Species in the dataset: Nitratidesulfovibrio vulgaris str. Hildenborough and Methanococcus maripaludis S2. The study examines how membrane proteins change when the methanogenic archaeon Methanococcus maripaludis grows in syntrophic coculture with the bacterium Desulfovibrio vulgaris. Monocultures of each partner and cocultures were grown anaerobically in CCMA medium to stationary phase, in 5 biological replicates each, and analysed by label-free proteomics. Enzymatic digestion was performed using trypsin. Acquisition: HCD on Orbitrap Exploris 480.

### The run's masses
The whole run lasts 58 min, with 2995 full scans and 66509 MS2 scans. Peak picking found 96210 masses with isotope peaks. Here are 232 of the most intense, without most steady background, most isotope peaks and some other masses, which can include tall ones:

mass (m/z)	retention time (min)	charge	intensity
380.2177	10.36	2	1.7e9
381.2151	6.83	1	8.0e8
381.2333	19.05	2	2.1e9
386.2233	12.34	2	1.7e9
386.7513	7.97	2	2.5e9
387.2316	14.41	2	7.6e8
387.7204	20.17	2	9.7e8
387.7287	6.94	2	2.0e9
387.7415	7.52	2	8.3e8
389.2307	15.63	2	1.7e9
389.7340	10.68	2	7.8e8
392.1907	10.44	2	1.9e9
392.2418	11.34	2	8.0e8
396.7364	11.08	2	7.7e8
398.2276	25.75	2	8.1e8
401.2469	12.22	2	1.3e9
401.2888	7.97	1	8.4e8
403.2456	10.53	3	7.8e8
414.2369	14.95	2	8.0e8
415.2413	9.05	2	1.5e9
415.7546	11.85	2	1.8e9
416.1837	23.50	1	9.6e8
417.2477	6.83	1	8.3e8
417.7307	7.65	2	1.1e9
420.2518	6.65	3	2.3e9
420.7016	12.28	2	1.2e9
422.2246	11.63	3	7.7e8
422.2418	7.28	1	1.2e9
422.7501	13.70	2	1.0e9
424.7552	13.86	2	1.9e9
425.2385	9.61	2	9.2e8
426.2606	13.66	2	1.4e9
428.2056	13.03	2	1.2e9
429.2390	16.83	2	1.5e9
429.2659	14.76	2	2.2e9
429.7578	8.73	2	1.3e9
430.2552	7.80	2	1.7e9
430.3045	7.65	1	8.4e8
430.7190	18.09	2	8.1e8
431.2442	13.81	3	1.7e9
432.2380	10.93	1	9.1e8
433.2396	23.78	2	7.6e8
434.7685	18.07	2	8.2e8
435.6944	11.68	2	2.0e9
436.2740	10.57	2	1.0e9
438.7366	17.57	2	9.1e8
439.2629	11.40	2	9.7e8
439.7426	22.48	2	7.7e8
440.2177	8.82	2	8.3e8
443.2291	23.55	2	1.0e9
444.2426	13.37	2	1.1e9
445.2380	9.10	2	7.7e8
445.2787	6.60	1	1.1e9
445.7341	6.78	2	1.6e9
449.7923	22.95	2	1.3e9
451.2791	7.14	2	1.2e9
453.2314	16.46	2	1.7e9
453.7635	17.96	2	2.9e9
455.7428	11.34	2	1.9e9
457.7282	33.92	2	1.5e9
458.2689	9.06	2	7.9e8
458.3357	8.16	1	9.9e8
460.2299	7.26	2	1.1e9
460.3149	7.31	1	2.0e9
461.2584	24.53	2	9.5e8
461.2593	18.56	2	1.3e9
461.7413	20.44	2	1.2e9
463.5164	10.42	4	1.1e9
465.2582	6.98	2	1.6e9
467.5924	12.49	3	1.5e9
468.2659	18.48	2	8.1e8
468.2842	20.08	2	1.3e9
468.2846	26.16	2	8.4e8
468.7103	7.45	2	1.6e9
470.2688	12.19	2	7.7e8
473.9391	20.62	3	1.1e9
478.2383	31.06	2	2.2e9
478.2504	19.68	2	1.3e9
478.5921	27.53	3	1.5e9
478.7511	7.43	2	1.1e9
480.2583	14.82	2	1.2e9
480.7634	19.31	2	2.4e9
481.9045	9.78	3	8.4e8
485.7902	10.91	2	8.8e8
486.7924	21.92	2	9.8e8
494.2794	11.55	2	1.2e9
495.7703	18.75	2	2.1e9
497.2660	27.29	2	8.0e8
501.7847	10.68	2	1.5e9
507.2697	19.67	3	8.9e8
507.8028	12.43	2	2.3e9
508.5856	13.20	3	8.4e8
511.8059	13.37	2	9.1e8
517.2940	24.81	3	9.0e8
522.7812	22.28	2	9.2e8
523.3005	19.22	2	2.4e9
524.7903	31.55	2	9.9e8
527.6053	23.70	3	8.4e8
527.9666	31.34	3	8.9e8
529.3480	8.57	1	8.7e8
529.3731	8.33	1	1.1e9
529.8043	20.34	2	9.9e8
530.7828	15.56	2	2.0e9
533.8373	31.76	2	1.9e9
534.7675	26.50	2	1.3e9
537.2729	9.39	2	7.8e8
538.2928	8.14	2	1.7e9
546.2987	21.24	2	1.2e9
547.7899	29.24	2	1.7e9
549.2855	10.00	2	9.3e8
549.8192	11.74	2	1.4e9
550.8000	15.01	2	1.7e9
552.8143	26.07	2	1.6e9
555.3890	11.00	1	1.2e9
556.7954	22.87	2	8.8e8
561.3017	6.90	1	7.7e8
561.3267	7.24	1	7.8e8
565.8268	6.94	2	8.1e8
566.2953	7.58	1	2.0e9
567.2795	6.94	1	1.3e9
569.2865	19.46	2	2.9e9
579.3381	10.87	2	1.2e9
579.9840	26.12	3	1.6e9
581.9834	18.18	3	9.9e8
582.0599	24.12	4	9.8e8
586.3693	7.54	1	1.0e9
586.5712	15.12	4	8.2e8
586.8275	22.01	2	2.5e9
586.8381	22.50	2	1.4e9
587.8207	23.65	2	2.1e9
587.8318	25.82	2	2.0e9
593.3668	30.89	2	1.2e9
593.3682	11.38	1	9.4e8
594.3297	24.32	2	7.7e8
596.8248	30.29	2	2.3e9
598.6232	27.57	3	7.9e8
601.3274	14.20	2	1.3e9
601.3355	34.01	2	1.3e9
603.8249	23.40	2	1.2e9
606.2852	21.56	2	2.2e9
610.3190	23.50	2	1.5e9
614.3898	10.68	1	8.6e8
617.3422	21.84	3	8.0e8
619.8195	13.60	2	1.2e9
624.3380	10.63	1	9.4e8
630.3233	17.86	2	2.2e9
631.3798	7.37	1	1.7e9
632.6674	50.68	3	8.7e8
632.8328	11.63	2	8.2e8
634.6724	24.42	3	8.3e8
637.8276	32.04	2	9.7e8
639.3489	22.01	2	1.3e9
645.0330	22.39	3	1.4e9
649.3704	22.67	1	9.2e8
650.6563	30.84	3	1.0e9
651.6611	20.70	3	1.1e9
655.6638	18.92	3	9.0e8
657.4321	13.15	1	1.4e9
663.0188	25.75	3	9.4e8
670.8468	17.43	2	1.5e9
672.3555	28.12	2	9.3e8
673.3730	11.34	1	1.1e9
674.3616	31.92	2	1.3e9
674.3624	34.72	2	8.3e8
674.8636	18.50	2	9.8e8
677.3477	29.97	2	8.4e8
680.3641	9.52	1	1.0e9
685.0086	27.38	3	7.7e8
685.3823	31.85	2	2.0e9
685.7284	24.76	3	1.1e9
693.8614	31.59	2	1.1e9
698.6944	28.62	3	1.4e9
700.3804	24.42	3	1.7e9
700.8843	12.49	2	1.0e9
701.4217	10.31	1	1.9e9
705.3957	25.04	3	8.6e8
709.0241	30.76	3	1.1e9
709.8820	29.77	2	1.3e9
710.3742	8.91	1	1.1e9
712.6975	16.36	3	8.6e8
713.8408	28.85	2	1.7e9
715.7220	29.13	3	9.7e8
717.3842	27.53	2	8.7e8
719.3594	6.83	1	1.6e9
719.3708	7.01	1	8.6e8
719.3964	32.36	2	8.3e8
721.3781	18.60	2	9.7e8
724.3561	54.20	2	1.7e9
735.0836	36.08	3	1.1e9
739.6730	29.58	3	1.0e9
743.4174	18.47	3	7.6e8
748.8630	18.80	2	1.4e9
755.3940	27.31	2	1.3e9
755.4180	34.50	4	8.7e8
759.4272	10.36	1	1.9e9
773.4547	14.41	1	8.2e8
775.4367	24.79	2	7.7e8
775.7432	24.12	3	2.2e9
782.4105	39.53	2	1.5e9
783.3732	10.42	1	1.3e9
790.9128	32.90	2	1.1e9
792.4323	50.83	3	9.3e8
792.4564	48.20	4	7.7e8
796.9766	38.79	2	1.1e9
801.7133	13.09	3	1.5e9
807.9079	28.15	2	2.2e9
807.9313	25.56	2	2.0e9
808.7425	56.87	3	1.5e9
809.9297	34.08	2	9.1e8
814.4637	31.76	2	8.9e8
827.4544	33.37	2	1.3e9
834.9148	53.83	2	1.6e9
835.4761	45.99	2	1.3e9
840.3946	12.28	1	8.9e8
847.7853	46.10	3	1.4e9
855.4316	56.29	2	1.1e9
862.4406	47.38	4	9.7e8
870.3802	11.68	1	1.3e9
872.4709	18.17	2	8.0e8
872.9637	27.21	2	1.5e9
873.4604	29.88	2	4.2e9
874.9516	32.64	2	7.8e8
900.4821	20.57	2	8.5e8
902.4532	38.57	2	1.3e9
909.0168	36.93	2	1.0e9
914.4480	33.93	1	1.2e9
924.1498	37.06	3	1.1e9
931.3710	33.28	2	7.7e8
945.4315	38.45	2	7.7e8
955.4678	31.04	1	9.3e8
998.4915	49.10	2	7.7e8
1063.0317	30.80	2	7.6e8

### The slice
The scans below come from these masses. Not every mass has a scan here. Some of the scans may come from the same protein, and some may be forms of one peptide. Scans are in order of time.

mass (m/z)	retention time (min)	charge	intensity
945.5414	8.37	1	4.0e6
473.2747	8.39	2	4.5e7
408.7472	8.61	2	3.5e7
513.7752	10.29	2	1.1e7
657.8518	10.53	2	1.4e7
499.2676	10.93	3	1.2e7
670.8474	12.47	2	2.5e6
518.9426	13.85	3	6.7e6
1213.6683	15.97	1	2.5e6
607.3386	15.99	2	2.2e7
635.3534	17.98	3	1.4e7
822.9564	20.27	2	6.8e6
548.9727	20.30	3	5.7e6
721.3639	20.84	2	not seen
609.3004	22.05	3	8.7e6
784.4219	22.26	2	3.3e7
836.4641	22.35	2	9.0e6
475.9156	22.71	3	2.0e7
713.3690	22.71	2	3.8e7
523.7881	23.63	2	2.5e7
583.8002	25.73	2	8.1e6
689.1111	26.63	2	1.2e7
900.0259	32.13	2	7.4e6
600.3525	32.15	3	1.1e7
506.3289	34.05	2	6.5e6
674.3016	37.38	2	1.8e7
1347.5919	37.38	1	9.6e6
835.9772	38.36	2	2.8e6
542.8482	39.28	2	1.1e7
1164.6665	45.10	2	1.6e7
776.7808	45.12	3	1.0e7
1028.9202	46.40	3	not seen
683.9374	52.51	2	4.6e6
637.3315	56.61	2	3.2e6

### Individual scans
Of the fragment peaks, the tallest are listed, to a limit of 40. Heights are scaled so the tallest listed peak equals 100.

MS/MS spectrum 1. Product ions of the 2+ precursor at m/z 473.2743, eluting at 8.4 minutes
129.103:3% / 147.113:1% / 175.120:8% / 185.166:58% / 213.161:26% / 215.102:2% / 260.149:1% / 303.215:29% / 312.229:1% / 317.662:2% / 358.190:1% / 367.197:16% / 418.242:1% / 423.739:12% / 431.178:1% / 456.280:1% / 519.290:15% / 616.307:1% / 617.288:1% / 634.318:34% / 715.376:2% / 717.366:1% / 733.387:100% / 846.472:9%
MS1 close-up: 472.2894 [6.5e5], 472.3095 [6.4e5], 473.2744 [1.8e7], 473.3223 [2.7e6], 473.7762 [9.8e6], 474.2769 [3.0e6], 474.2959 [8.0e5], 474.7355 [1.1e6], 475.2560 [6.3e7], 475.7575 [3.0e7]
Putative peptide: VIVDTDKR (prob. 99%)
From: Large ribosomal subunit protein uL11 (rpl11, P62445, Methanococcus maripaludis)
Peak identities:
175.120: y1
303.215: y2
418.242: y3
519.290: y4
260.149: y4^2
634.318: y5
317.662: y5^2
733.387: y6
367.197: y6^2
846.472: y7
423.739: y7^2
213.161: b2
312.229: b3
616.307: y5-H2O
617.288: y5-NH3
715.376: y6-H2O
358.190: y6-H2O^2
185.166: a2
215.102: int(VD)
431.178: int(VDTD)

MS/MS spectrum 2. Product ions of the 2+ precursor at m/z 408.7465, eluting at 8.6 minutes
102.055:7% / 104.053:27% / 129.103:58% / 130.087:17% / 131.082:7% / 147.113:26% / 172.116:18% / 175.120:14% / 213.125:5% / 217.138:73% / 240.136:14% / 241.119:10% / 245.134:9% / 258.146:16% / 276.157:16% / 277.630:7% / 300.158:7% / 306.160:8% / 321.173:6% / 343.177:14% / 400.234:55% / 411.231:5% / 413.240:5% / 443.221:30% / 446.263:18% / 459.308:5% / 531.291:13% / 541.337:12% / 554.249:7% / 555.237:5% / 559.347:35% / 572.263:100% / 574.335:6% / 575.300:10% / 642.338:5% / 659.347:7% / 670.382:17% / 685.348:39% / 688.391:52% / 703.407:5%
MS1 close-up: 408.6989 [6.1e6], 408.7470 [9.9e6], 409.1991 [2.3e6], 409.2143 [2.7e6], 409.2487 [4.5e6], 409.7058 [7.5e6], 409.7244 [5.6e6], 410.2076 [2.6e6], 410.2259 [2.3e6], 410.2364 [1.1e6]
Putative peptide: KEIGIEK (prob. 75%) / KELGIEK (prob. 25%)
Leucine and isoleucine cannot be told apart here.
From: Large ribosomal subunit protein uL11 (rpl11, P62445, Methanococcus maripaludis)
Peak identities under the best match:
147.113: y1
276.157: y2
446.263: y4
559.347: y5
688.391: y6
258.146: b2
541.337: b5
670.382: b6
129.103: y1-H2O
130.087: y1-NH3
240.136: b2-H2O
241.119: b2-NH3
400.234: precursor-NH3^2
300.158: int(EIG)
413.240: int(EIGI)
102.055: imm(E)

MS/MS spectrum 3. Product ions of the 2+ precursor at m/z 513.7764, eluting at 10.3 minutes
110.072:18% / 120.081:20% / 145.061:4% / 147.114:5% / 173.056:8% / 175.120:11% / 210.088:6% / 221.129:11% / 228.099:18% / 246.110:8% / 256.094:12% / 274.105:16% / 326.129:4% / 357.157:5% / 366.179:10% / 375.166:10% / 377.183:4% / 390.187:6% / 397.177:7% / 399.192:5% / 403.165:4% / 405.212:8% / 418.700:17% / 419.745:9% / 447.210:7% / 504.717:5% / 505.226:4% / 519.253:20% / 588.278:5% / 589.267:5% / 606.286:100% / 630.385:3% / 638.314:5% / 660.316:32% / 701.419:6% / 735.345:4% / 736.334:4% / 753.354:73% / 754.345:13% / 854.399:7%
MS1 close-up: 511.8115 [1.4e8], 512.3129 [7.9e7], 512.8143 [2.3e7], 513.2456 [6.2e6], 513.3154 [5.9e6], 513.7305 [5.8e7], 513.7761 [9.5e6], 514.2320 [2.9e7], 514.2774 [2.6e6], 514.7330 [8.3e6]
Putative peptide: MGHAGAIIEK (prob. 90%)
From: Succinate--CoA ligase [ADP-forming] subunit alpha (sucD, A0A7J9NNU4, Methanococcus maripaludis)
Peak identities:
147.114: y1
630.385: y6
701.419: y7
419.745: y8^2
326.129: b3
638.314: b7
110.072: imm(H)
Another precursor seems to contribute: DGTFSNTER/2 at m/z 513.73, with b2 173.056, y1 175.120, b3 274.105, y3 405.212, y4 519.253, y5 606.286, y6 753.354, y7 854.399

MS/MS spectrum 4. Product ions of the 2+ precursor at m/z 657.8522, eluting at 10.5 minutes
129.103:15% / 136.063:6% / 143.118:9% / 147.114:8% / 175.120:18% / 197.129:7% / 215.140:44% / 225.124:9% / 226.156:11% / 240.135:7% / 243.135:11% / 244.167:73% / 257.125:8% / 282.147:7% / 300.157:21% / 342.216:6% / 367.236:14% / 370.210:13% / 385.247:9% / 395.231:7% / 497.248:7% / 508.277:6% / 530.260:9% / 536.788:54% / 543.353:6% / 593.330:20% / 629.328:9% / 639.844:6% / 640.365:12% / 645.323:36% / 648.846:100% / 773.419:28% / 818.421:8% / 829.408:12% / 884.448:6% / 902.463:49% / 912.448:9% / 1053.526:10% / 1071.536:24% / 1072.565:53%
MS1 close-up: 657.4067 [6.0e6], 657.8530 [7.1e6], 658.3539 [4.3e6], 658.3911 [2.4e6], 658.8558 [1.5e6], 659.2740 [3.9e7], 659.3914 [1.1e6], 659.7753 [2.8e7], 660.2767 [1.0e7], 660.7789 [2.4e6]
Putative peptide: EIGIEKGSQEPK (prob. 75%) / ELGIEKGSQEPK (prob. 25%)
Leucine and isoleucine cannot be told apart here.
From: Large ribosomal subunit protein uL11 (rpl11, P62445, Methanococcus maripaludis)
Peak identities under the best match:
147.114: y1
244.167: y2
645.323: y6
773.419: y7
902.463: y8
508.277: y9^2
1072.565: y10
536.788: y10^2
593.330: y11^2
243.135: b2
300.157: b3
1071.536: b10
129.103: y1-H2O
226.156: y2-H2O
884.448: y8-H2O
225.124: b2-H2O
282.147: b3-H2O
395.231: b4-H2O
1053.526: b10-H2O
215.140: a2
648.846: precursor-H2O^2

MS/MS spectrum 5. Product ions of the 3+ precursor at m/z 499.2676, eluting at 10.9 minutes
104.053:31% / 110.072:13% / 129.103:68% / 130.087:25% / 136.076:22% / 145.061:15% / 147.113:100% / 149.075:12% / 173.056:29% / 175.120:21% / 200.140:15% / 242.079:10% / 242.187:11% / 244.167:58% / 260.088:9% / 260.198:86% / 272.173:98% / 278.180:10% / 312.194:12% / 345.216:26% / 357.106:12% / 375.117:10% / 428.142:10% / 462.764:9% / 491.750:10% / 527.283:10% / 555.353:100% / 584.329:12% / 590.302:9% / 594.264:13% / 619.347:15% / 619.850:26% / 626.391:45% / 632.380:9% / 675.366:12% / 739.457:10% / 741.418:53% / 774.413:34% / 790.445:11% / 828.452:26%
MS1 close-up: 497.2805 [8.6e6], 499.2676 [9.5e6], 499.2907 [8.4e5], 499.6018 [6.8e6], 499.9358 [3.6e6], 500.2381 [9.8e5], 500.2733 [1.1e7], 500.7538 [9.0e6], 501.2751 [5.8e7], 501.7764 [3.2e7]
Putative peptide: MQALENAGAHVAKR (prob. 60%) / VATVKGSTSEKNM[Oxidation]K (prob. 5%)
More than one sequence is compatible with the scan.
From: Succinate--CoA ligase [ADP-forming] subunit alpha (sucD, A0A7J9NNU4, Methanococcus maripaludis), if the peptide is right
Peak identities under the best match:
175.120: y1
104.053: imm(M)
110.072: imm(H)

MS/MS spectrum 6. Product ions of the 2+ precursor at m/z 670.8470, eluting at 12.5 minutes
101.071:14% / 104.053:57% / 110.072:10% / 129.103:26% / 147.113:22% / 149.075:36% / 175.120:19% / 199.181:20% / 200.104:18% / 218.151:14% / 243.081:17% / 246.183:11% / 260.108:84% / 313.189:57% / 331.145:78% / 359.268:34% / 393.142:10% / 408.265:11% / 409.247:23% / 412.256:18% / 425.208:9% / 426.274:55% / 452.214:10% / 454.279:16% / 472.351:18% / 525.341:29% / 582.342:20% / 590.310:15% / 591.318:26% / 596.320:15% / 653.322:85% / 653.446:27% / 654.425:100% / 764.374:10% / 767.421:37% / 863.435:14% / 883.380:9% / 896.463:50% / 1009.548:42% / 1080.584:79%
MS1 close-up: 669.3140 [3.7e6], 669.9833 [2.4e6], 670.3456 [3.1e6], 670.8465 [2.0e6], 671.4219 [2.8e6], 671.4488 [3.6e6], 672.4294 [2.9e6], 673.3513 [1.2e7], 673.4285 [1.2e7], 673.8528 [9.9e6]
Putative peptide: MQALENAGAHVAK picked at isotope +1 (prob. 90%)
From: Succinate--CoA ligase [ADP-forming] subunit alpha (sucD, A0A7J9NNU4, Methanococcus maripaludis)
Peak identities:
147.113: y1
218.151: y2
454.279: y4
582.342: y6
767.421: y8
896.463: y9
1009.548: y10
1080.584: y11
260.108: b2
331.145: b3
129.103: y1-H2O
243.081: b2-NH3
200.104: int(QA)
313.189: int(QAL)
101.071: imm(Q)
104.053: imm(M)
110.072: imm(H)

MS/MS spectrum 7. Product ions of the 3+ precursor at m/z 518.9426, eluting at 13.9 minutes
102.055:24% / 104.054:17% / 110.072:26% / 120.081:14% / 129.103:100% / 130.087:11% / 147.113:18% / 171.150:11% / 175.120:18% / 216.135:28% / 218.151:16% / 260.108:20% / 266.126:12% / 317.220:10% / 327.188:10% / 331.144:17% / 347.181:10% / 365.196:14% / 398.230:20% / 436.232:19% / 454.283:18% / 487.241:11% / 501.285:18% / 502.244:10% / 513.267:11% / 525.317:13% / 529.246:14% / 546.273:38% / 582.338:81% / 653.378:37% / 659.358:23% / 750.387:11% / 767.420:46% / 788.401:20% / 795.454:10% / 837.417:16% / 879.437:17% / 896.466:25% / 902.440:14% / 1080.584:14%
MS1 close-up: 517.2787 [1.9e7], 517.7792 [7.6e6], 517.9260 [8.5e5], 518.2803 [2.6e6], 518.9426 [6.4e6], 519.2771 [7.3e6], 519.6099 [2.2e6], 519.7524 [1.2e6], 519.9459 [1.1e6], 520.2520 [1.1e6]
Putative peptide: SKMQALENAGAHVAK (prob. 99%)
From: Succinate--CoA ligase [ADP-forming] subunit alpha (sucD, A0A7J9NNU4, Methanococcus maripaludis)
Peak identities:
147.113: y1
218.151: y2
317.220: y3
454.283: y4
525.317: y5
582.338: y6
653.378: y7
327.188: y7^2
767.420: y8
896.466: y9
1080.584: y11
216.135: b2
347.181: b3
546.273: b5
659.358: b6
788.401: b7
902.440: b8
487.241: b9^2
129.103: y1-H2O
130.087: y1-NH3
750.387: y8-NH3
879.437: y9-NH3
529.246: b5-NH3
513.267: precursor-NH3^3
260.108: int(MQ)
266.126: int(GAH)
331.144: int(MQA)
365.196: int(GAHV)
102.055: imm(E)
104.054: imm(M)
110.072: imm(H)

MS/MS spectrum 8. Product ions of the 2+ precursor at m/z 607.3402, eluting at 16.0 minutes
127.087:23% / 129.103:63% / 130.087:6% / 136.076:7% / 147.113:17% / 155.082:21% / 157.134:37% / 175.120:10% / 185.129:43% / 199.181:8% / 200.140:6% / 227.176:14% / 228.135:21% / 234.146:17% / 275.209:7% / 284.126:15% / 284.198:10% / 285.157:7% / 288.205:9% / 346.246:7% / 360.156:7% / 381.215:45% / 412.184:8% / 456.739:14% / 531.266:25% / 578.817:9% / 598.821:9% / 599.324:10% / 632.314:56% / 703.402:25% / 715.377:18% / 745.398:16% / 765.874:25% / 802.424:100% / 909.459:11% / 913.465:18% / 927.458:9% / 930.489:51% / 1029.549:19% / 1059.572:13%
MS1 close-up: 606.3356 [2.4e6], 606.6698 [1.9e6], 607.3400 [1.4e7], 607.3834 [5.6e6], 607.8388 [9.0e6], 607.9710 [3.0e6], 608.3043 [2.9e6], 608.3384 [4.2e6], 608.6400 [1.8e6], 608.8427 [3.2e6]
Putative peptide: AIVQGITGNQGR (prob. 99%)
From: Succinate--CoA ligase [ADP-forming] subunit alpha (sucD, A0A7J9NNU4, Methanococcus maripaludis)
Peak identities:
175.120: y1
531.266: y5
632.314: y6
745.398: y7
802.424: y8
1029.549: y10
185.129: b2
284.198: b3
456.739: y9-H2O^2
157.134: a2
598.821: precursor-NH3^2
200.140: int(VQ-CO)
228.135: int(VQ)
285.157: int(VQG)
599.324: precursor-NH3^2 iso1

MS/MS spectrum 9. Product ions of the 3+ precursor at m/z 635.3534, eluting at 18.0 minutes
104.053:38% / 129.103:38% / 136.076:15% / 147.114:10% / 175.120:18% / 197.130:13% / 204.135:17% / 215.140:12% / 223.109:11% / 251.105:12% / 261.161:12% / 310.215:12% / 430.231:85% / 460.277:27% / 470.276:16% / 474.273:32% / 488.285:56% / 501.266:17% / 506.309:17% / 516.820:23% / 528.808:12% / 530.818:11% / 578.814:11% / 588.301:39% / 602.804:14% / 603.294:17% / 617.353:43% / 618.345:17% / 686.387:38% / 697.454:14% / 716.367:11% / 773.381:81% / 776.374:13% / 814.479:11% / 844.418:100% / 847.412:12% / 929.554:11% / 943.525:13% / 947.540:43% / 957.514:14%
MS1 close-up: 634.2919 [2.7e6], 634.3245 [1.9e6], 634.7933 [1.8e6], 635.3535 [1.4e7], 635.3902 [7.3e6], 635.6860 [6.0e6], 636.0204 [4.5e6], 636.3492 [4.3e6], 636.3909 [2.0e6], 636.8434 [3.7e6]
Putative peptide: MKKPVISYIAGQSAPEGK (prob. 99%)
From: Succinate--CoA ligase [ADP-forming] subunit alpha (sucD, A0A7J9NNU4, Methanococcus maripaludis)
Peak identities:
147.114: y1
204.135: y2
430.231: y4
501.266: y5
588.301: y6
716.367: y7
773.381: y8
844.418: y9
957.514: y10
697.454: b6
947.540: b8
474.273: b8^2
530.818: b9^2
129.103: y1-H2O
197.130: int(PV)
223.109: int(SY-CO)
251.105: int(SY)
310.215: int(PVI)
104.053: imm(M)
136.076: imm(Y)

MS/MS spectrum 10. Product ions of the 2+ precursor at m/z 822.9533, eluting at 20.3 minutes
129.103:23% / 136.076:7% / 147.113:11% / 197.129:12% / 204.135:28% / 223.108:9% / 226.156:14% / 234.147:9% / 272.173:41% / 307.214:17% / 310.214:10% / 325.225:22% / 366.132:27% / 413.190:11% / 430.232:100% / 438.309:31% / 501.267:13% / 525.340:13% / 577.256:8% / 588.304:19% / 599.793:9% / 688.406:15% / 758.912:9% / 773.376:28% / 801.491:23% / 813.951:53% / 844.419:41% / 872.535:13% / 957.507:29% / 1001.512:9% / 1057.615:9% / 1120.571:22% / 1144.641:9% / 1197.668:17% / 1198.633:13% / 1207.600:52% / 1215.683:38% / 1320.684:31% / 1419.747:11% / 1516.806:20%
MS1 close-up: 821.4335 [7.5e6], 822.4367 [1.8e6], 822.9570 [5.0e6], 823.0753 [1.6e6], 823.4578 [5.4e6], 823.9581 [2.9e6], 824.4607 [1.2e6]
Compared with scan 9, the neutral mass is about 259.15 Da lighter. The peaks in common include that scan's y1, y2, y4, y5, y6, y8, y9 and y10. Moved by the same mass: scan 9's b6 to 438.309 (b4 here), b8 to 688.406 (b6 here).
Putative peptide: KPVISYIAGQSAPEGK (prob. 99%)
From: Succinate--CoA ligase [ADP-forming] subunit alpha (sucD, A0A7J9NNU4, Methanococcus maripaludis)
Peak identities:
147.113: y1
204.135: y2
430.232: y4
501.267: y5
588.304: y6
773.376: y8
844.419: y9
957.507: y10
1120.571: y11
1207.600: y12
1320.684: y13
1419.747: y14
1516.806: y15
758.912: y15^2
226.156: b2
325.225: b3
438.309: b4
525.340: b5
688.406: b6
801.491: b7
872.535: b8
1057.615: b10
1144.641: b11
1215.683: b12
129.103: y1-H2O
307.214: b3-H2O
1197.668: b12-H2O
813.951: precursor-H2O^2
197.129: int(PV)
310.214: int(PVI)
136.076: imm(Y)

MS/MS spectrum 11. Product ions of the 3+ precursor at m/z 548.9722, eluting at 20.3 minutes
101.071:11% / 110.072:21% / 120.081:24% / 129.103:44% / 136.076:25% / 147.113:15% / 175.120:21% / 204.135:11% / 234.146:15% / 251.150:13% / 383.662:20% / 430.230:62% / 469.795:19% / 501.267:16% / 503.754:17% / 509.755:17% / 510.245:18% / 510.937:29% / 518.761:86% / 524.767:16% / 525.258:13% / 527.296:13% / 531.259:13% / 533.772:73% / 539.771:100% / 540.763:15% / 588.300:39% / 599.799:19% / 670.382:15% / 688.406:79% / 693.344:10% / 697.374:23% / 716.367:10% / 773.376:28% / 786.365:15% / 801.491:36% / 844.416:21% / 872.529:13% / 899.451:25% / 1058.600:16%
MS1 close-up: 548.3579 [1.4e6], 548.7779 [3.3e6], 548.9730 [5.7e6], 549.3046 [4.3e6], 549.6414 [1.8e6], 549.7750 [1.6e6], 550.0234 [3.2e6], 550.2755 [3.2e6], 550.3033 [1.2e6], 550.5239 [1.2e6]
Same neutral mass as scan 10, at another charge and at about the same time. Shared peaks include scan 10's b8, y1, y2, y4, y5, y6, y8 and y9.
Putative peptide: KPVISYIAGQSAPEGK (prob. 99%)
From: Succinate--CoA ligase [ADP-forming] subunit alpha (sucD, A0A7J9NNU4, Methanococcus maripaludis)
Peak identities:
147.113: y1
204.135: y2
430.230: y4
501.267: y5
588.300: y6
716.367: y7
773.376: y8
844.416: y9
688.406: b6
801.491: b7
872.529: b8
129.103: y1-H2O
101.071: imm(Q)
136.076: imm(Y)

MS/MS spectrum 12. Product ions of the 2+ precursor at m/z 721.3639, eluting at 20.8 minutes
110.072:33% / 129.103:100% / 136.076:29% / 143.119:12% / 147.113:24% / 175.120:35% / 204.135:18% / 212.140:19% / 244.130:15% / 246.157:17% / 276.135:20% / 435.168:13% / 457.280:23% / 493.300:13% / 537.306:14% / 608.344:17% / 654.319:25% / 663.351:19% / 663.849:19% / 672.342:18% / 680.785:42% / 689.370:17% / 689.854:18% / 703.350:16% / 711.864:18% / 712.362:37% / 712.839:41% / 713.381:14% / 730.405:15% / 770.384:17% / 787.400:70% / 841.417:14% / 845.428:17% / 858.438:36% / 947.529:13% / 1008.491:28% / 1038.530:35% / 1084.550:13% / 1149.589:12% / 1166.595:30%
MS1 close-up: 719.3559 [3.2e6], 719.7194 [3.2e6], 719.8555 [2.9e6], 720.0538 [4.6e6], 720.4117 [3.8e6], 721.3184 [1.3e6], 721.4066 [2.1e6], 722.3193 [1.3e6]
Putative peptide: M[Oxidation]KQDAMLAYNLK (prob. 90%)
From: Large ribosomal subunit protein uL11 (rpl11, P62445, Methanococcus maripaludis)
Peak identities:
147.113: y1
537.306: y4
608.344: y5
1038.530: y9
1166.595: y10
276.135: b2
129.103: y1-H2O
212.140: b2-CH4SO
689.370: precursor-CH4SO^2
712.362: precursor-H2O^2
136.076: imm(Y)

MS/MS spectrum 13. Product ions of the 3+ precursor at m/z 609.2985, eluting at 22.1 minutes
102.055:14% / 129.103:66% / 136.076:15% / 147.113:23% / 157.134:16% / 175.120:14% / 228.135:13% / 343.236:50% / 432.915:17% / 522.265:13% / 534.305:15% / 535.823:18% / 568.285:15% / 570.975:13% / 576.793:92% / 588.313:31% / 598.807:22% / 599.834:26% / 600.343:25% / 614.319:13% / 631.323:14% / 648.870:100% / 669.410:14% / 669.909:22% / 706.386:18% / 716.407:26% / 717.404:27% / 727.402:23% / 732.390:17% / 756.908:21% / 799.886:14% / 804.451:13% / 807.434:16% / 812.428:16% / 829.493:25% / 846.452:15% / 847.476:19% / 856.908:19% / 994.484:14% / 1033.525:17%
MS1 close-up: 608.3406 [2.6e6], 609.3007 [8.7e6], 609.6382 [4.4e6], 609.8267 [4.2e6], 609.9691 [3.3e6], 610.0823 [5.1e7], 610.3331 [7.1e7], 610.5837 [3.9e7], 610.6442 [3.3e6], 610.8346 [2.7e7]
Putative peptide: INNMTKDYEGMSVPVK (prob. 90%)
From: Large ribosomal subunit protein uL11 (rpl11, P62445, Methanococcus maripaludis)
Peak identities:
147.113: y1
343.236: y3
717.404: y7
799.886: y14^2
856.908: y15^2
228.135: b2
129.103: y1-H2O
102.055: imm(E)
136.076: imm(Y)
Another precursor seems to contribute: IKELGGEPTTDPEGAIIKGQEVR/4 at m/z 610.08, with y1 175.120, y5 588.313, y6 716.407, b7 727.402, y7 829.493

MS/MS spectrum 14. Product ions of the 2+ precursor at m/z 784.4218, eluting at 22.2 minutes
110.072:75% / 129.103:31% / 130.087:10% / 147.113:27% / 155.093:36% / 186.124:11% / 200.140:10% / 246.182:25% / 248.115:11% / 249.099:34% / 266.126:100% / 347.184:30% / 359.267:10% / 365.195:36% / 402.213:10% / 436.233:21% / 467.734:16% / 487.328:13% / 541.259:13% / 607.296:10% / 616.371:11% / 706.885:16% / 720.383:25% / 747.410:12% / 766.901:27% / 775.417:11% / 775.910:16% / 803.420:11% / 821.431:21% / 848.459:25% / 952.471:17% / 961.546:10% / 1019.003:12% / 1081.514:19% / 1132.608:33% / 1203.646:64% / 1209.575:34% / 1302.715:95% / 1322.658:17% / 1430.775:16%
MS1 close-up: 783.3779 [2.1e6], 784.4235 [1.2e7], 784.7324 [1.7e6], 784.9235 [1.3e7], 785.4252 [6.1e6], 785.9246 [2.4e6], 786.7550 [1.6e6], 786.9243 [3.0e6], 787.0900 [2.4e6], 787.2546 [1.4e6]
Putative peptide: HQVAGNITMEQIVK (prob. 99%)
From: Large ribosomal subunit protein uL11 (rpl11, P62445, Methanococcus maripaludis)
Peak identities:
147.113: y1
246.182: y2
359.267: y3
487.328: y4
616.371: y5
747.410: y6
848.459: y7
961.546: y8
1132.608: y10
1203.646: y11
1302.715: y12
1430.775: y13
266.126: b2
365.195: b3
436.233: b4
607.296: b6
720.383: b7
821.431: b8
952.471: b9
1081.514: b10
541.259: b10^2
1209.575: b11
1322.658: b12
129.103: y1-H2O
130.087: y1-NH3
706.885: y13-H2O^2
248.115: b2-H2O
249.099: b2-NH3
347.184: b3-H2O
803.420: b8-H2O
402.213: b8-H2O^2
467.734: b9-H2O^2
775.417: precursor-H2O^2
775.910: precursor-NH3^2
110.072: imm(H)

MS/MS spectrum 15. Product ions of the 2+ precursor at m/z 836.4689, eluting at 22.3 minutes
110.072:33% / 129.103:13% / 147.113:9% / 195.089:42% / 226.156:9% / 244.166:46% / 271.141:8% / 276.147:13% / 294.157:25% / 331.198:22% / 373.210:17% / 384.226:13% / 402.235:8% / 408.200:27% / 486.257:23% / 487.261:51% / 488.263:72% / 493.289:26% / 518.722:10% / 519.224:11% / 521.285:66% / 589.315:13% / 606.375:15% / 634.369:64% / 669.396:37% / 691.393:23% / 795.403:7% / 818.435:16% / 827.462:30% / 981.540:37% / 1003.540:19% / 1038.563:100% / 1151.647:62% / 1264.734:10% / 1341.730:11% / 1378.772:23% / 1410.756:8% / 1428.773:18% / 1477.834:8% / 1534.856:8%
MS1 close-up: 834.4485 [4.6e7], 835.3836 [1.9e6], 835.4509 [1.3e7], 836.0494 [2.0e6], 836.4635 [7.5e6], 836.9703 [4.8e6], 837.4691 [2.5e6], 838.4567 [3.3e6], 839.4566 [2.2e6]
Putative peptide: HGVNIIGPNTPGLASPK (prob. 99%)
From: Succinate--CoA ligase [ADP-forming] subunit alpha (sucD, A0A7J9NNU4, Methanococcus maripaludis)
Peak identities:
147.113: y1
244.166: y2
331.198: y3
402.235: y4
669.396: y7
981.540: y10
1038.563: y11
1151.647: y12
1264.734: y13
1378.772: y14
1477.834: y15
1534.856: y16
195.089: b2
294.157: b3
408.200: b4
521.285: b5
634.369: b6
691.393: b7
1003.540: b10
1341.730: b14
1428.773: b15
129.103: y1-H2O
226.156: y2-H2O
384.226: y4-H2O
276.147: b3-H2O
1410.756: b15-H2O
493.289: a5
606.375: a6
827.462: precursor-H2O^2
271.141: int(GVN)
110.072: imm(H)

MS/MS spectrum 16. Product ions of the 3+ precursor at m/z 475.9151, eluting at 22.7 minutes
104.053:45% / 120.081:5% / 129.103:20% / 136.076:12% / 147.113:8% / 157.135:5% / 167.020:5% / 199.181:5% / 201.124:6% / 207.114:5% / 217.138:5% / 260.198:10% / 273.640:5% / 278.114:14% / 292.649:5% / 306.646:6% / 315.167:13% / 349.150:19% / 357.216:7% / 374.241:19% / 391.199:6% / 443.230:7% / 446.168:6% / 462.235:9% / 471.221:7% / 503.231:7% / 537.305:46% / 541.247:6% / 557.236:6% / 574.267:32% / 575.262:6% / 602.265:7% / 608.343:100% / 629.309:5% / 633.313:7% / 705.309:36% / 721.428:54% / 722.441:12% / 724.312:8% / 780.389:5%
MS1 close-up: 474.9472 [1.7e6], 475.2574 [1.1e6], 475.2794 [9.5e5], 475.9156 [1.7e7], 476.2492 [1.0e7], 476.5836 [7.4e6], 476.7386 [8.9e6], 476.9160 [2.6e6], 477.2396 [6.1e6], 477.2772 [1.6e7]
Compared with scan 12, this peptide measures about 15.99 Da lighter. The peaks in common include that scan's y1, y4 and y5.
Putative peptide: MKQDAMLAYNLK (prob. 99%)
From: Large ribosomal subunit protein uL11 (rpl11, P62445, Methanococcus maripaludis)
Peak identities:
147.113: y1
260.198: y2
374.241: y3
537.305: y4
608.343: y5
721.428: y6
503.231: b4
574.267: b5
705.309: b6
129.103: y1-H2O
357.216: y3-NH3
557.236: b5-NH3
575.262: b10-NH3^2
278.114: int(YN)
349.150: int(AYN)
391.199: int(YNL)
443.230: int(KQDA)
462.235: int(LAYN)
104.053: imm(M)
136.076: imm(Y)

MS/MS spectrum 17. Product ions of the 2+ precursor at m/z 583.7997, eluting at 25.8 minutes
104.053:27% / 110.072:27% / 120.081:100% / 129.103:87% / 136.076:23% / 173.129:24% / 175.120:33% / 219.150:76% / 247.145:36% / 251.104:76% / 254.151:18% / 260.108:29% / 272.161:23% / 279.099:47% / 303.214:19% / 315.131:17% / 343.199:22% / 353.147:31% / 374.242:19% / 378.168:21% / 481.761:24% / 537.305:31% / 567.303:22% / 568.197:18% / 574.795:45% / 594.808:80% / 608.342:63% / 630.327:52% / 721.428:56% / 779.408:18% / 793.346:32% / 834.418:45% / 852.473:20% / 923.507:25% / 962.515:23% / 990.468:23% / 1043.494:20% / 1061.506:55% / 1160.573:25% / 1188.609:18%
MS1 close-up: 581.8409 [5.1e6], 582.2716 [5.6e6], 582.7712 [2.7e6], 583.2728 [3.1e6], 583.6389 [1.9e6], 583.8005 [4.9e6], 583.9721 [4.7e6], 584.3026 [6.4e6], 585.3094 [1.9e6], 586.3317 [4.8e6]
Relative to scan 16, this peptide measures about 259.14 Da lighter. Shared peaks include that scan's y3, y4, y5 and y6. Moved by the same mass: scan 16's b5 to 315.131 (b3 here).
Putative peptide: QDAMLAYNLK (prob. 99%)
From: Large ribosomal subunit protein uL11 (rpl11, P62445, Methanococcus maripaludis)
Peak identities:
374.242: y3
537.305: y4
608.342: y5
721.428: y6
852.473: y7
923.507: y8
315.131: b3
129.103: y1-H2O
574.795: precursor-H2O^2
104.053: imm(M)
136.076: imm(Y)

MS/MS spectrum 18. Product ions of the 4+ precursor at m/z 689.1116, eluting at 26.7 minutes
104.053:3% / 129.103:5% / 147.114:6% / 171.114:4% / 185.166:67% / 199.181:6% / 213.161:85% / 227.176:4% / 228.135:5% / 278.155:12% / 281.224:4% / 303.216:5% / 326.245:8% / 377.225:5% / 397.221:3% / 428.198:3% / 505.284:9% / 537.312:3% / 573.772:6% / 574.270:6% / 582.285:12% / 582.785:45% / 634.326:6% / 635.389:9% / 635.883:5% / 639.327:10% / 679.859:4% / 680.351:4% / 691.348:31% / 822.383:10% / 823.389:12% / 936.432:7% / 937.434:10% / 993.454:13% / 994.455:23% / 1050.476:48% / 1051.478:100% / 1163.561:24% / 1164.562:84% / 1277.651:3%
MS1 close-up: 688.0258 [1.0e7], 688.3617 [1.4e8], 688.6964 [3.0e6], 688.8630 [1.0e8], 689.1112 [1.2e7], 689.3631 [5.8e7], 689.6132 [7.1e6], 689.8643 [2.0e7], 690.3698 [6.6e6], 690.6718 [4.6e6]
Putative peptide: unknown
Seems to contain ions of: VLLGGNMGEGAVMK/2 at m/z 688.36, with y1 147.114, b2 213.161, y2 278.155, b3 326.245, y3 377.225, y5 505.284, y6 634.326, y7 691.348, y8 822.383, y9 936.432, y10 993.454, y11 1050.476, y12 1163.561

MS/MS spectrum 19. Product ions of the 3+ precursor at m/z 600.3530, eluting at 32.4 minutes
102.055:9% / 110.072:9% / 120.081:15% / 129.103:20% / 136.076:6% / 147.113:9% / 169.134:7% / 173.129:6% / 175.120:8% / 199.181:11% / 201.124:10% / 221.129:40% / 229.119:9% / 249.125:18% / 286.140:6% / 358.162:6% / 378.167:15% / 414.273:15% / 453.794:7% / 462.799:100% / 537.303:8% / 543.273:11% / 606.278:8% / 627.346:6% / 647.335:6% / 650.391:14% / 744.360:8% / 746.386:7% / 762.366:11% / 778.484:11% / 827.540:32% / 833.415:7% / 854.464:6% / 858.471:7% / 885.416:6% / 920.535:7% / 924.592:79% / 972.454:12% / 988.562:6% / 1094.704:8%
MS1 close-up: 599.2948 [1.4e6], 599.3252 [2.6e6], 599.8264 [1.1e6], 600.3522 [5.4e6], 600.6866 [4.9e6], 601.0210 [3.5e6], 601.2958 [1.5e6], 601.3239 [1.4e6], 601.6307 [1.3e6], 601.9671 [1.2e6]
Putative peptide: TFEVEVGIPPASALIKK (prob. 99%)
From: Large ribosomal subunit protein uL11 (rpl11, P62445, Methanococcus maripaludis)
Peak identities:
147.113: y1
827.540: y8
414.273: y8^2
924.592: y9
462.799: y9^2
1094.704: y11
249.125: b2
378.167: b3
606.278: b5
762.366: b7
129.103: y1-H2O
453.794: y9-H2O^2
744.360: b7-H2O
221.129: a2
201.124: int(EV-CO)
229.119: int(EV)
286.140: int(EVG)
358.162: int(EVE)
537.303: int(PPASAL)
102.055: imm(E)
120.081: imm(F)

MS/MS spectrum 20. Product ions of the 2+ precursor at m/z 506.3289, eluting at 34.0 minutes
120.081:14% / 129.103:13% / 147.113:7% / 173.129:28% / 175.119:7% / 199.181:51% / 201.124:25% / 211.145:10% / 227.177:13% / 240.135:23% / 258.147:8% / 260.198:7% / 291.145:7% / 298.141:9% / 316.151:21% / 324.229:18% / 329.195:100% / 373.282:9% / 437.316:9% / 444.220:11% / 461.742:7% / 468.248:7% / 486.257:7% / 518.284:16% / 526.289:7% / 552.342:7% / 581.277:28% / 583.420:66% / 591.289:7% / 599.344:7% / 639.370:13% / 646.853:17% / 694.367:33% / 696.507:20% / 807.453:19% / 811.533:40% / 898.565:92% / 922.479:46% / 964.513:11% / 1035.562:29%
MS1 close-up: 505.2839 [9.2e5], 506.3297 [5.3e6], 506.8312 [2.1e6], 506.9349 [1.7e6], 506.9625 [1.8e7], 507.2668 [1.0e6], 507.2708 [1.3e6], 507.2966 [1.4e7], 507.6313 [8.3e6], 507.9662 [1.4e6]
Putative peptide: ISDIPLLLK (prob. 99%)
From: Succinate--CoA ligase [ADP-forming] subunit alpha (sucD, A0A7J9NNU4, Methanococcus maripaludis)
Peak identities:
147.113: y1
260.198: y2
373.282: y3
583.420: y5
696.507: y6
811.533: y7
898.565: y8
201.124: b2
316.151: b3
526.289: b5
639.370: b6
129.103: y1-H2O
298.141: b3-H2O
173.129: a2
324.229: int(IPL)
437.316: int(IPLL)
Another precursor seems to contribute: ILGTVIDILHDPGR/3 at m/z 506.96, with y1 175.119, b2 227.177, y3 329.195, y4 444.220, y6 694.367, y7 807.453, y8 922.479, y9 1035.562

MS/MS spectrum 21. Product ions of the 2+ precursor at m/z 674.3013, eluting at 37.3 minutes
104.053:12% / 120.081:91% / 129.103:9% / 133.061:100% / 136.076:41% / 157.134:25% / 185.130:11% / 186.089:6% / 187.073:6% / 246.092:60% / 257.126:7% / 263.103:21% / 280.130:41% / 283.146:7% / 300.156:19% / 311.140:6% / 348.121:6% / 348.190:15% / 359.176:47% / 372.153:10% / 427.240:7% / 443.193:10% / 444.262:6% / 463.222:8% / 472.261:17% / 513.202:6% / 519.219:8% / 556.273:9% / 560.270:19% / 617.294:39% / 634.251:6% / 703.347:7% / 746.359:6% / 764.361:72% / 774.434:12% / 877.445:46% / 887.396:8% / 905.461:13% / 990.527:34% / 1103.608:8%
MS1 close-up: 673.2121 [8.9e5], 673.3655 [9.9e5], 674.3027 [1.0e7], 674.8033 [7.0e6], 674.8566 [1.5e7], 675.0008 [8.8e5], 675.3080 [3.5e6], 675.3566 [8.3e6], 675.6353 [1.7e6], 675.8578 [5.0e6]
Putative peptide: AIDAGQFDSYFN (prob. 99%)
From: Large ribosomal subunit protein uL11 (rpl11, P62445, Methanococcus maripaludis)
Peak identities:
133.061: y1
280.130: y2
443.193: y3
185.130: b2
300.156: b3
556.273: b6
703.347: b7
263.103: y2-NH3
513.202: y4-NH3
887.396: b9-H2O
157.134: a2
186.089: int(GQ)
187.073: int(DA)
257.126: int(AGQ)
283.146: int(YF-CO)
311.140: int(YF)
372.153: int(DAGQ)
120.081: imm(F)
136.076: imm(Y)

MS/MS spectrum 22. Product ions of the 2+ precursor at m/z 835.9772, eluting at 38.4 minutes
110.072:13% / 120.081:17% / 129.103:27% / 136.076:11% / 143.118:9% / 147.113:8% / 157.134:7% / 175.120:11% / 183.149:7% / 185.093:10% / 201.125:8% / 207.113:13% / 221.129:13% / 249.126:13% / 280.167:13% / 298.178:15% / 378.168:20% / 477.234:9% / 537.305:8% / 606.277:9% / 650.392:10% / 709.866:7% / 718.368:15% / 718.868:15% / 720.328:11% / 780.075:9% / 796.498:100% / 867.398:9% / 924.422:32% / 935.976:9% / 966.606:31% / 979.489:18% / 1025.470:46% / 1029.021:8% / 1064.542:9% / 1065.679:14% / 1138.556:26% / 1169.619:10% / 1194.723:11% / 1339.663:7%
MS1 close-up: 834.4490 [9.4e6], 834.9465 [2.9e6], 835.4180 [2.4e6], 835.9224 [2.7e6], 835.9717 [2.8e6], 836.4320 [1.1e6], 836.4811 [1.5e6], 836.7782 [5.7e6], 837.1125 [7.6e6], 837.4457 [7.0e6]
Relative to scan 19, the neutral mass is about 128.10 Da lighter. Recurring here: scan 19's b2, b3, b5 and y1. Moved by the same mass: that scan's y9 to 796.498 (y8 here), y11 to 966.606 (y10 here).
Putative peptide: TFEVEVGIPPASALIK (prob. 90%)
From: Large ribosomal subunit protein uL11 (rpl11, P62445, Methanococcus maripaludis)
Peak identities:
147.113: y1
796.498: y8
966.606: y10
1065.679: y11
1194.723: y12
249.126: b2
378.168: b3
477.234: b4
606.277: b5
129.103: y1-H2O
221.129: a2
537.305: int(PPASAL)
120.081: imm(F)
Another precursor seems to contribute: SFPSLLTGFTNDSQR/2 at m/z 835.43, with y1 175.120, y6 720.328, y7 867.398, y8 924.422, y9 1025.470, y10 1138.556

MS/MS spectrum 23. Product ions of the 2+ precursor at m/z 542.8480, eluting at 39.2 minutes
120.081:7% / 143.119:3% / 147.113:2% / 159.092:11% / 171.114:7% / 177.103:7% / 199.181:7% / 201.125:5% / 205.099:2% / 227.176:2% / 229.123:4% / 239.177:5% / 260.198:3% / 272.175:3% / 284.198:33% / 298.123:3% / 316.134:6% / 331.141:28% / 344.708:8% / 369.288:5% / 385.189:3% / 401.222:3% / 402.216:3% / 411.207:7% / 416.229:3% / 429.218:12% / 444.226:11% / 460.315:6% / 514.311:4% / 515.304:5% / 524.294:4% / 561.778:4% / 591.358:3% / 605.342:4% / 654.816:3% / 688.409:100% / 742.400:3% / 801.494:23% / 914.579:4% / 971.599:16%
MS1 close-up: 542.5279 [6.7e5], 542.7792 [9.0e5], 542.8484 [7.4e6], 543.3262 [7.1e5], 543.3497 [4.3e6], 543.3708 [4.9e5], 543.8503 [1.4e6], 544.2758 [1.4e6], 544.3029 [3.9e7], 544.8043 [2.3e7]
Putative peptide: LGIIPMSILK (prob. 99%)
From: Succinate--CoA ligase [ADP-forming] subunit alpha (sucD, A0A7J9NNU4, Methanococcus maripaludis)
Peak identities:
147.113: y1
260.198: y2
460.315: y4
591.358: y5
688.409: y6
344.708: y6^2
801.494: y7
914.579: y8
971.599: y9
171.114: b2
284.198: b3
143.119: a2
199.181: int(II-CO)
201.125: int(SI)
227.176: int(II)
298.123: int(PMS-H2O)
316.134: int(PMS)
429.218: int(IPMS)

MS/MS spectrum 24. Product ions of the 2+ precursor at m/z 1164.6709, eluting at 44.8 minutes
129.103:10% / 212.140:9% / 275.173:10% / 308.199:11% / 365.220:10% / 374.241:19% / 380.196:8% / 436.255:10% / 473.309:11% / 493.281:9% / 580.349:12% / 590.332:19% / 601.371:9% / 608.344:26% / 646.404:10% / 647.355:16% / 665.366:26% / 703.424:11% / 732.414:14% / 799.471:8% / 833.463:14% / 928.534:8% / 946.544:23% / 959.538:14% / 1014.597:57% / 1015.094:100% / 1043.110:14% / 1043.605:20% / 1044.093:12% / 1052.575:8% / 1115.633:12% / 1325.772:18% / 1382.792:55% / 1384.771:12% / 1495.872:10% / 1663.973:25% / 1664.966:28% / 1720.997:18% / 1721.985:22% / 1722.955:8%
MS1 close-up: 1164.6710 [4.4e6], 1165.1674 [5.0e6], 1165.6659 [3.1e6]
Putative peptide: ATAGPPLGPAIGPLGVNIMQVVQK (prob. 99%)
From: Large ribosomal subunit protein uL11 (rpl11, P62445, Methanococcus maripaludis)
Peak identities:
275.173: y2
374.241: y3
473.309: y4
601.371: y5
732.414: y6
959.538: y8
1115.633: y10
1325.772: y12
1382.792: y13
1495.872: y14
1663.973: y16
1720.997: y17
1014.597: y20^2
1043.110: y21^2
608.344: b7
665.366: b8
833.463: b10
946.544: b11
129.103: y1-H2O
380.196: b5-H2O
590.332: b7-H2O
647.355: b8-H2O
928.534: b11-H2O
580.349: a7
308.199: int(PPL)
365.220: int(GPPL)
436.255: int(PLGPA)
1015.094: y20^2 iso1
1043.605: y21^2 iso1
1664.966: y16 iso1

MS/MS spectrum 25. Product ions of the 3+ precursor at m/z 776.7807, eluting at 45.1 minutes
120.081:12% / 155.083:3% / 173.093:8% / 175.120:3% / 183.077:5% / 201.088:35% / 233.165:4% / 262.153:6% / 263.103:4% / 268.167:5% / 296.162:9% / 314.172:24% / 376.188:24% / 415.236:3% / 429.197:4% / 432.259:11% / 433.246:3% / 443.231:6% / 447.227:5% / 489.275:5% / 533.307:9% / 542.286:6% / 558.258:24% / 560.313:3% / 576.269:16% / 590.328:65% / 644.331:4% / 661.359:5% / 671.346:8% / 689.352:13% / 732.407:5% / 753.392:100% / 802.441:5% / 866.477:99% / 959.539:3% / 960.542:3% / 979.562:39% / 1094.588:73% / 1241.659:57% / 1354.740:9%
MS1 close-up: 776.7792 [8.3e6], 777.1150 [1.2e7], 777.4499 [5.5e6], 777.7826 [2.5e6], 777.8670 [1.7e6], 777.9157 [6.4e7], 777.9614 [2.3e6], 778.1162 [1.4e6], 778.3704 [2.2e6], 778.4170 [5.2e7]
Putative peptide: ATAGPPLGPAIGPLGVNIMQVVQK (prob. 60%)
From: Large ribosomal subunit protein uL11 (rpl11, P62445, Methanococcus maripaludis), if the peptide is right
Peak identities:
732.407: y6
959.539: y8
173.093: b2
155.083: b2-H2O
590.328: b7-H2O
960.542: y8 iso1

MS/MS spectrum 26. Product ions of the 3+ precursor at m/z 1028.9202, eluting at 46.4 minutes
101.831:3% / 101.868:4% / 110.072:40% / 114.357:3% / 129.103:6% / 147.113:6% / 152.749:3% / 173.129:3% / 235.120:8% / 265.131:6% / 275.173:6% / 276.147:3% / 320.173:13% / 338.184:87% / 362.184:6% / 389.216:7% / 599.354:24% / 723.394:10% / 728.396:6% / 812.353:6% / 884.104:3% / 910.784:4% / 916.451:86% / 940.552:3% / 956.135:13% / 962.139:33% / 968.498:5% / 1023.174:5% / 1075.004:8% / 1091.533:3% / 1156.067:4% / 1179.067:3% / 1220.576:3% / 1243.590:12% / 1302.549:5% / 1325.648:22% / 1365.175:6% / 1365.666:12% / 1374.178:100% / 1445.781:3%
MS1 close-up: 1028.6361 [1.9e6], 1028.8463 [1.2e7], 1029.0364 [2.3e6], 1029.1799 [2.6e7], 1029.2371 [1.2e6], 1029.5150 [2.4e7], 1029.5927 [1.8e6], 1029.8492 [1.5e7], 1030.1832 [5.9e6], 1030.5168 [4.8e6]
Putative peptide: unidentified
Seems to contain ions of: TVHPPLEEMDFVEDYARDLVEPLNGAK/3 at m/z 1028.85, with y1 147.113, y3 275.173, b3 338.184, y4 389.216, y6 599.354, y7 728.396, y9 940.552, y13 1445.781

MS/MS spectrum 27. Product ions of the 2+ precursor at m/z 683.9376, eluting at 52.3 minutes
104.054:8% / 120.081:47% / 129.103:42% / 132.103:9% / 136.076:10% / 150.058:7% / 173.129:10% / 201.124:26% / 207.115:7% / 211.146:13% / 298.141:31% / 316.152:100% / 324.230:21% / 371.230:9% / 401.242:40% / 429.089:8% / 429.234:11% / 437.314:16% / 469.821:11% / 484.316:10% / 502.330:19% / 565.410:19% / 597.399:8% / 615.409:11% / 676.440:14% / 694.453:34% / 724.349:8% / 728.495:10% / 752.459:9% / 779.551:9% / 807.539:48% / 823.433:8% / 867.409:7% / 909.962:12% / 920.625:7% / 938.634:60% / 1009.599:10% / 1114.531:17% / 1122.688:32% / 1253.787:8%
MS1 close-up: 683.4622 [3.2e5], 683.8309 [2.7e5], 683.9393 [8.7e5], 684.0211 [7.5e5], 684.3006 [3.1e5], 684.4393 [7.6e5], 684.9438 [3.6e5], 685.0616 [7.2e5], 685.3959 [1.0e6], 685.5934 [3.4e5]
Against scan 20, this peptide measures about 355.22 Da heavier. Recurring here: scan 20's b2 and b3. Shifted by that mass: scan 20's y1 to 502.330 (y4 here), y2 to 615.409 (y5 here), y3 to 728.495 (y6 here), y5 to 938.634 (y8 here), y8 to 1253.787 (y11 here).
Putative peptide: ISDIPLLLKEII (prob. 99%)
From: Succinate--CoA ligase [ADP-forming] subunit alpha (sucD, A0A7J9NNU4, Methanococcus maripaludis)
Peak identities:
132.103: y1
502.330: y4
615.409: y5
728.495: y6
938.634: y8
469.821: y8^2
1253.787: y11
201.124: b2
316.152: b3
429.234: b4
752.459: b7
1122.688: b10
484.316: y4-H2O
597.399: y5-H2O
920.625: y8-H2O
298.141: b3-H2O
173.129: a2
401.242: a4
211.146: int(IP)
324.230: int(IPL)
371.230: int(LKE)
437.314: int(IPLL)
565.410: int(PLLLK)
694.453: int(PLLLKE)

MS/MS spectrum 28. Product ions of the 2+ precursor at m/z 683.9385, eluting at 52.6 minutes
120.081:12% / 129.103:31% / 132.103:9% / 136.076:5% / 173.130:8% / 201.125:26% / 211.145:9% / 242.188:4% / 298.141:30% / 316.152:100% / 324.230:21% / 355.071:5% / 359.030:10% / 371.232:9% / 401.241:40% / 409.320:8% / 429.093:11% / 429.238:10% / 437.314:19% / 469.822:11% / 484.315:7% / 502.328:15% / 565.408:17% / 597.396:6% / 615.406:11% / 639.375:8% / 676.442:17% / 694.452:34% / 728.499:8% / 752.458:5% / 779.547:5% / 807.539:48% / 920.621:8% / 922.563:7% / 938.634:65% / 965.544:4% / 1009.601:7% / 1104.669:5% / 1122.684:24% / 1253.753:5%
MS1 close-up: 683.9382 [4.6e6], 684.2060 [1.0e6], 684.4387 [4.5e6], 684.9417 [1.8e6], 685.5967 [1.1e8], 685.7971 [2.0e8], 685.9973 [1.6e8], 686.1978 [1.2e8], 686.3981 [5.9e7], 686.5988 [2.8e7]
The same precursor as scan 27 and at about the same time. The peaks in common include scan 27's b7, b10, y1, y4, y5, y6, y8 and y8^2.
Putative peptide: ISDIPLLLKEII (prob. 99%)
From: Succinate--CoA ligase [ADP-forming] subunit alpha (sucD, A0A7J9NNU4, Methanococcus maripaludis)
Peak identities:
132.103: y1
502.328: y4
615.406: y5
728.499: y6
938.634: y8
469.822: y8^2
201.125: b2
316.152: b3
429.238: b4
639.375: b6
752.458: b7
1122.684: b10
484.315: y4-H2O
597.396: y5-H2O
920.621: y8-H2O
298.141: b3-H2O
1104.669: b10-H2O
173.130: a2
401.241: a4
211.145: int(IP)
242.188: int(LK)
324.230: int(IPL)
371.232: int(LKE)
437.314: int(IPLL)
565.408: int(PLLLK)
694.452: int(PLLLKE)

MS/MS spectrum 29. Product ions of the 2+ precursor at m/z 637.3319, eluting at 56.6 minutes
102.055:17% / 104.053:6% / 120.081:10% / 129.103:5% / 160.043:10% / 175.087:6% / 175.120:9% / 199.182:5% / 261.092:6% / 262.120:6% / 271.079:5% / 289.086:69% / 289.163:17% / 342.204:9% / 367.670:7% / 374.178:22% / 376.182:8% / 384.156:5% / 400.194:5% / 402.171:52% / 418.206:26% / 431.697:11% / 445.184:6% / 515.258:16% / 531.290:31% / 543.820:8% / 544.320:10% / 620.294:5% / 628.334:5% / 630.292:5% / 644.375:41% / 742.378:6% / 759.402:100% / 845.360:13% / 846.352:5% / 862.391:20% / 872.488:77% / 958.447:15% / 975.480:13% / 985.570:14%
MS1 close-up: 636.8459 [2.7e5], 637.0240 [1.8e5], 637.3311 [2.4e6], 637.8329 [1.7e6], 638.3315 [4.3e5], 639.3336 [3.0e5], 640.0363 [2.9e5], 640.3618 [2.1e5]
Putative peptide: no confident match

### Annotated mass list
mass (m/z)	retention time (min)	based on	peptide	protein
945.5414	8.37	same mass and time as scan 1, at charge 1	VIVDTDKR	rpl11
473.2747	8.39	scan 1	VIVDTDKR	rpl11
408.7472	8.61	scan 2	KEIGIEK (I or L uncertain)	rpl11
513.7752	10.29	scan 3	MGHAGAIIEK	sucD
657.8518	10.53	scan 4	EIGIEKGSQEPK (I or L uncertain)	rpl11
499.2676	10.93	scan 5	MQALENAGAHVAKR (uncertain)	sucD, if the peptide is right
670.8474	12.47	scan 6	MQALENAGAHVAK picked at isotope +1	sucD
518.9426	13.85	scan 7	SKMQALENAGAHVAK	sucD
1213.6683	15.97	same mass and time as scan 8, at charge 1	AIVQGITGNQGR	sucD
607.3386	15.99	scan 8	AIVQGITGNQGR	sucD
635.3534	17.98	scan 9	MKKPVISYIAGQSAPEGK	sucD
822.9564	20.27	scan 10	KPVISYIAGQSAPEGK	sucD
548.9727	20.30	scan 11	KPVISYIAGQSAPEGK	sucD
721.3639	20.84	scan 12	M[Oxidation]KQDAMLAYNLK	rpl11
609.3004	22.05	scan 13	INNMTKDYEGMSVPVK	rpl11
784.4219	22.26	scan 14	HQVAGNITMEQIVK	rpl11
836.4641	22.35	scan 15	HGVNIIGPNTPGLASPK	sucD
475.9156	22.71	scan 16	MKQDAMLAYNLK	rpl11
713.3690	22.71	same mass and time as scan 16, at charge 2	MKQDAMLAYNLK	rpl11
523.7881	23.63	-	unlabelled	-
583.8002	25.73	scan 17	QDAMLAYNLK	rpl11
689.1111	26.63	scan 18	unlabelled	-
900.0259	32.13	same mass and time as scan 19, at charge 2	TFEVEVGIPPASALIKK	rpl11
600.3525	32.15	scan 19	TFEVEVGIPPASALIKK	rpl11
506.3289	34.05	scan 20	ISDIPLLLK	sucD
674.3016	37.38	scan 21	AIDAGQFDSYFN	rpl11
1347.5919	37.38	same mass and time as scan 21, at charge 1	AIDAGQFDSYFN	rpl11
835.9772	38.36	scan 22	TFEVEVGIPPASALIK	rpl11
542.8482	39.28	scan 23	LGIIPMSILK	sucD
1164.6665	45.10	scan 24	ATAGPPLGPAIGPLGVNIMQVVQK	rpl11
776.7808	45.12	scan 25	ATAGPPLGPAIGPLGVNIMQVVQK (uncertain)	rpl11, if the peptide is right
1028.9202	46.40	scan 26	unlabelled	-
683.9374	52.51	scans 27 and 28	ISDIPLLLKEII	sucD
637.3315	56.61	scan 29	unlabelled	-

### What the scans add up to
- Scans 1, 2, 4, 12, 13, 14, 16, 17, 19, 21, 22 and 24: 11 peptides of Large ribosomal subunit protein uL11 (rpl11, P62445, Methanococcus maripaludis). These scans cover residues 15-105, 109-120 and 148-159 of its 159 residues. Scan 25 may belong here too.
- Scans 3, 6, 7, 8, 9, 10, 11, 15, 20, 23, 27 and 28: 10 peptides of Succinate--CoA ligase [ADP-forming] subunit alpha (sucD, A0A7J9NNU4, Methanococcus maripaludis). These scans cover residues 10-21, 114-130, 134-143, 225-242, 244-253, 260-274 and 276-287 of its 287 residues. Scan 5 may belong here too.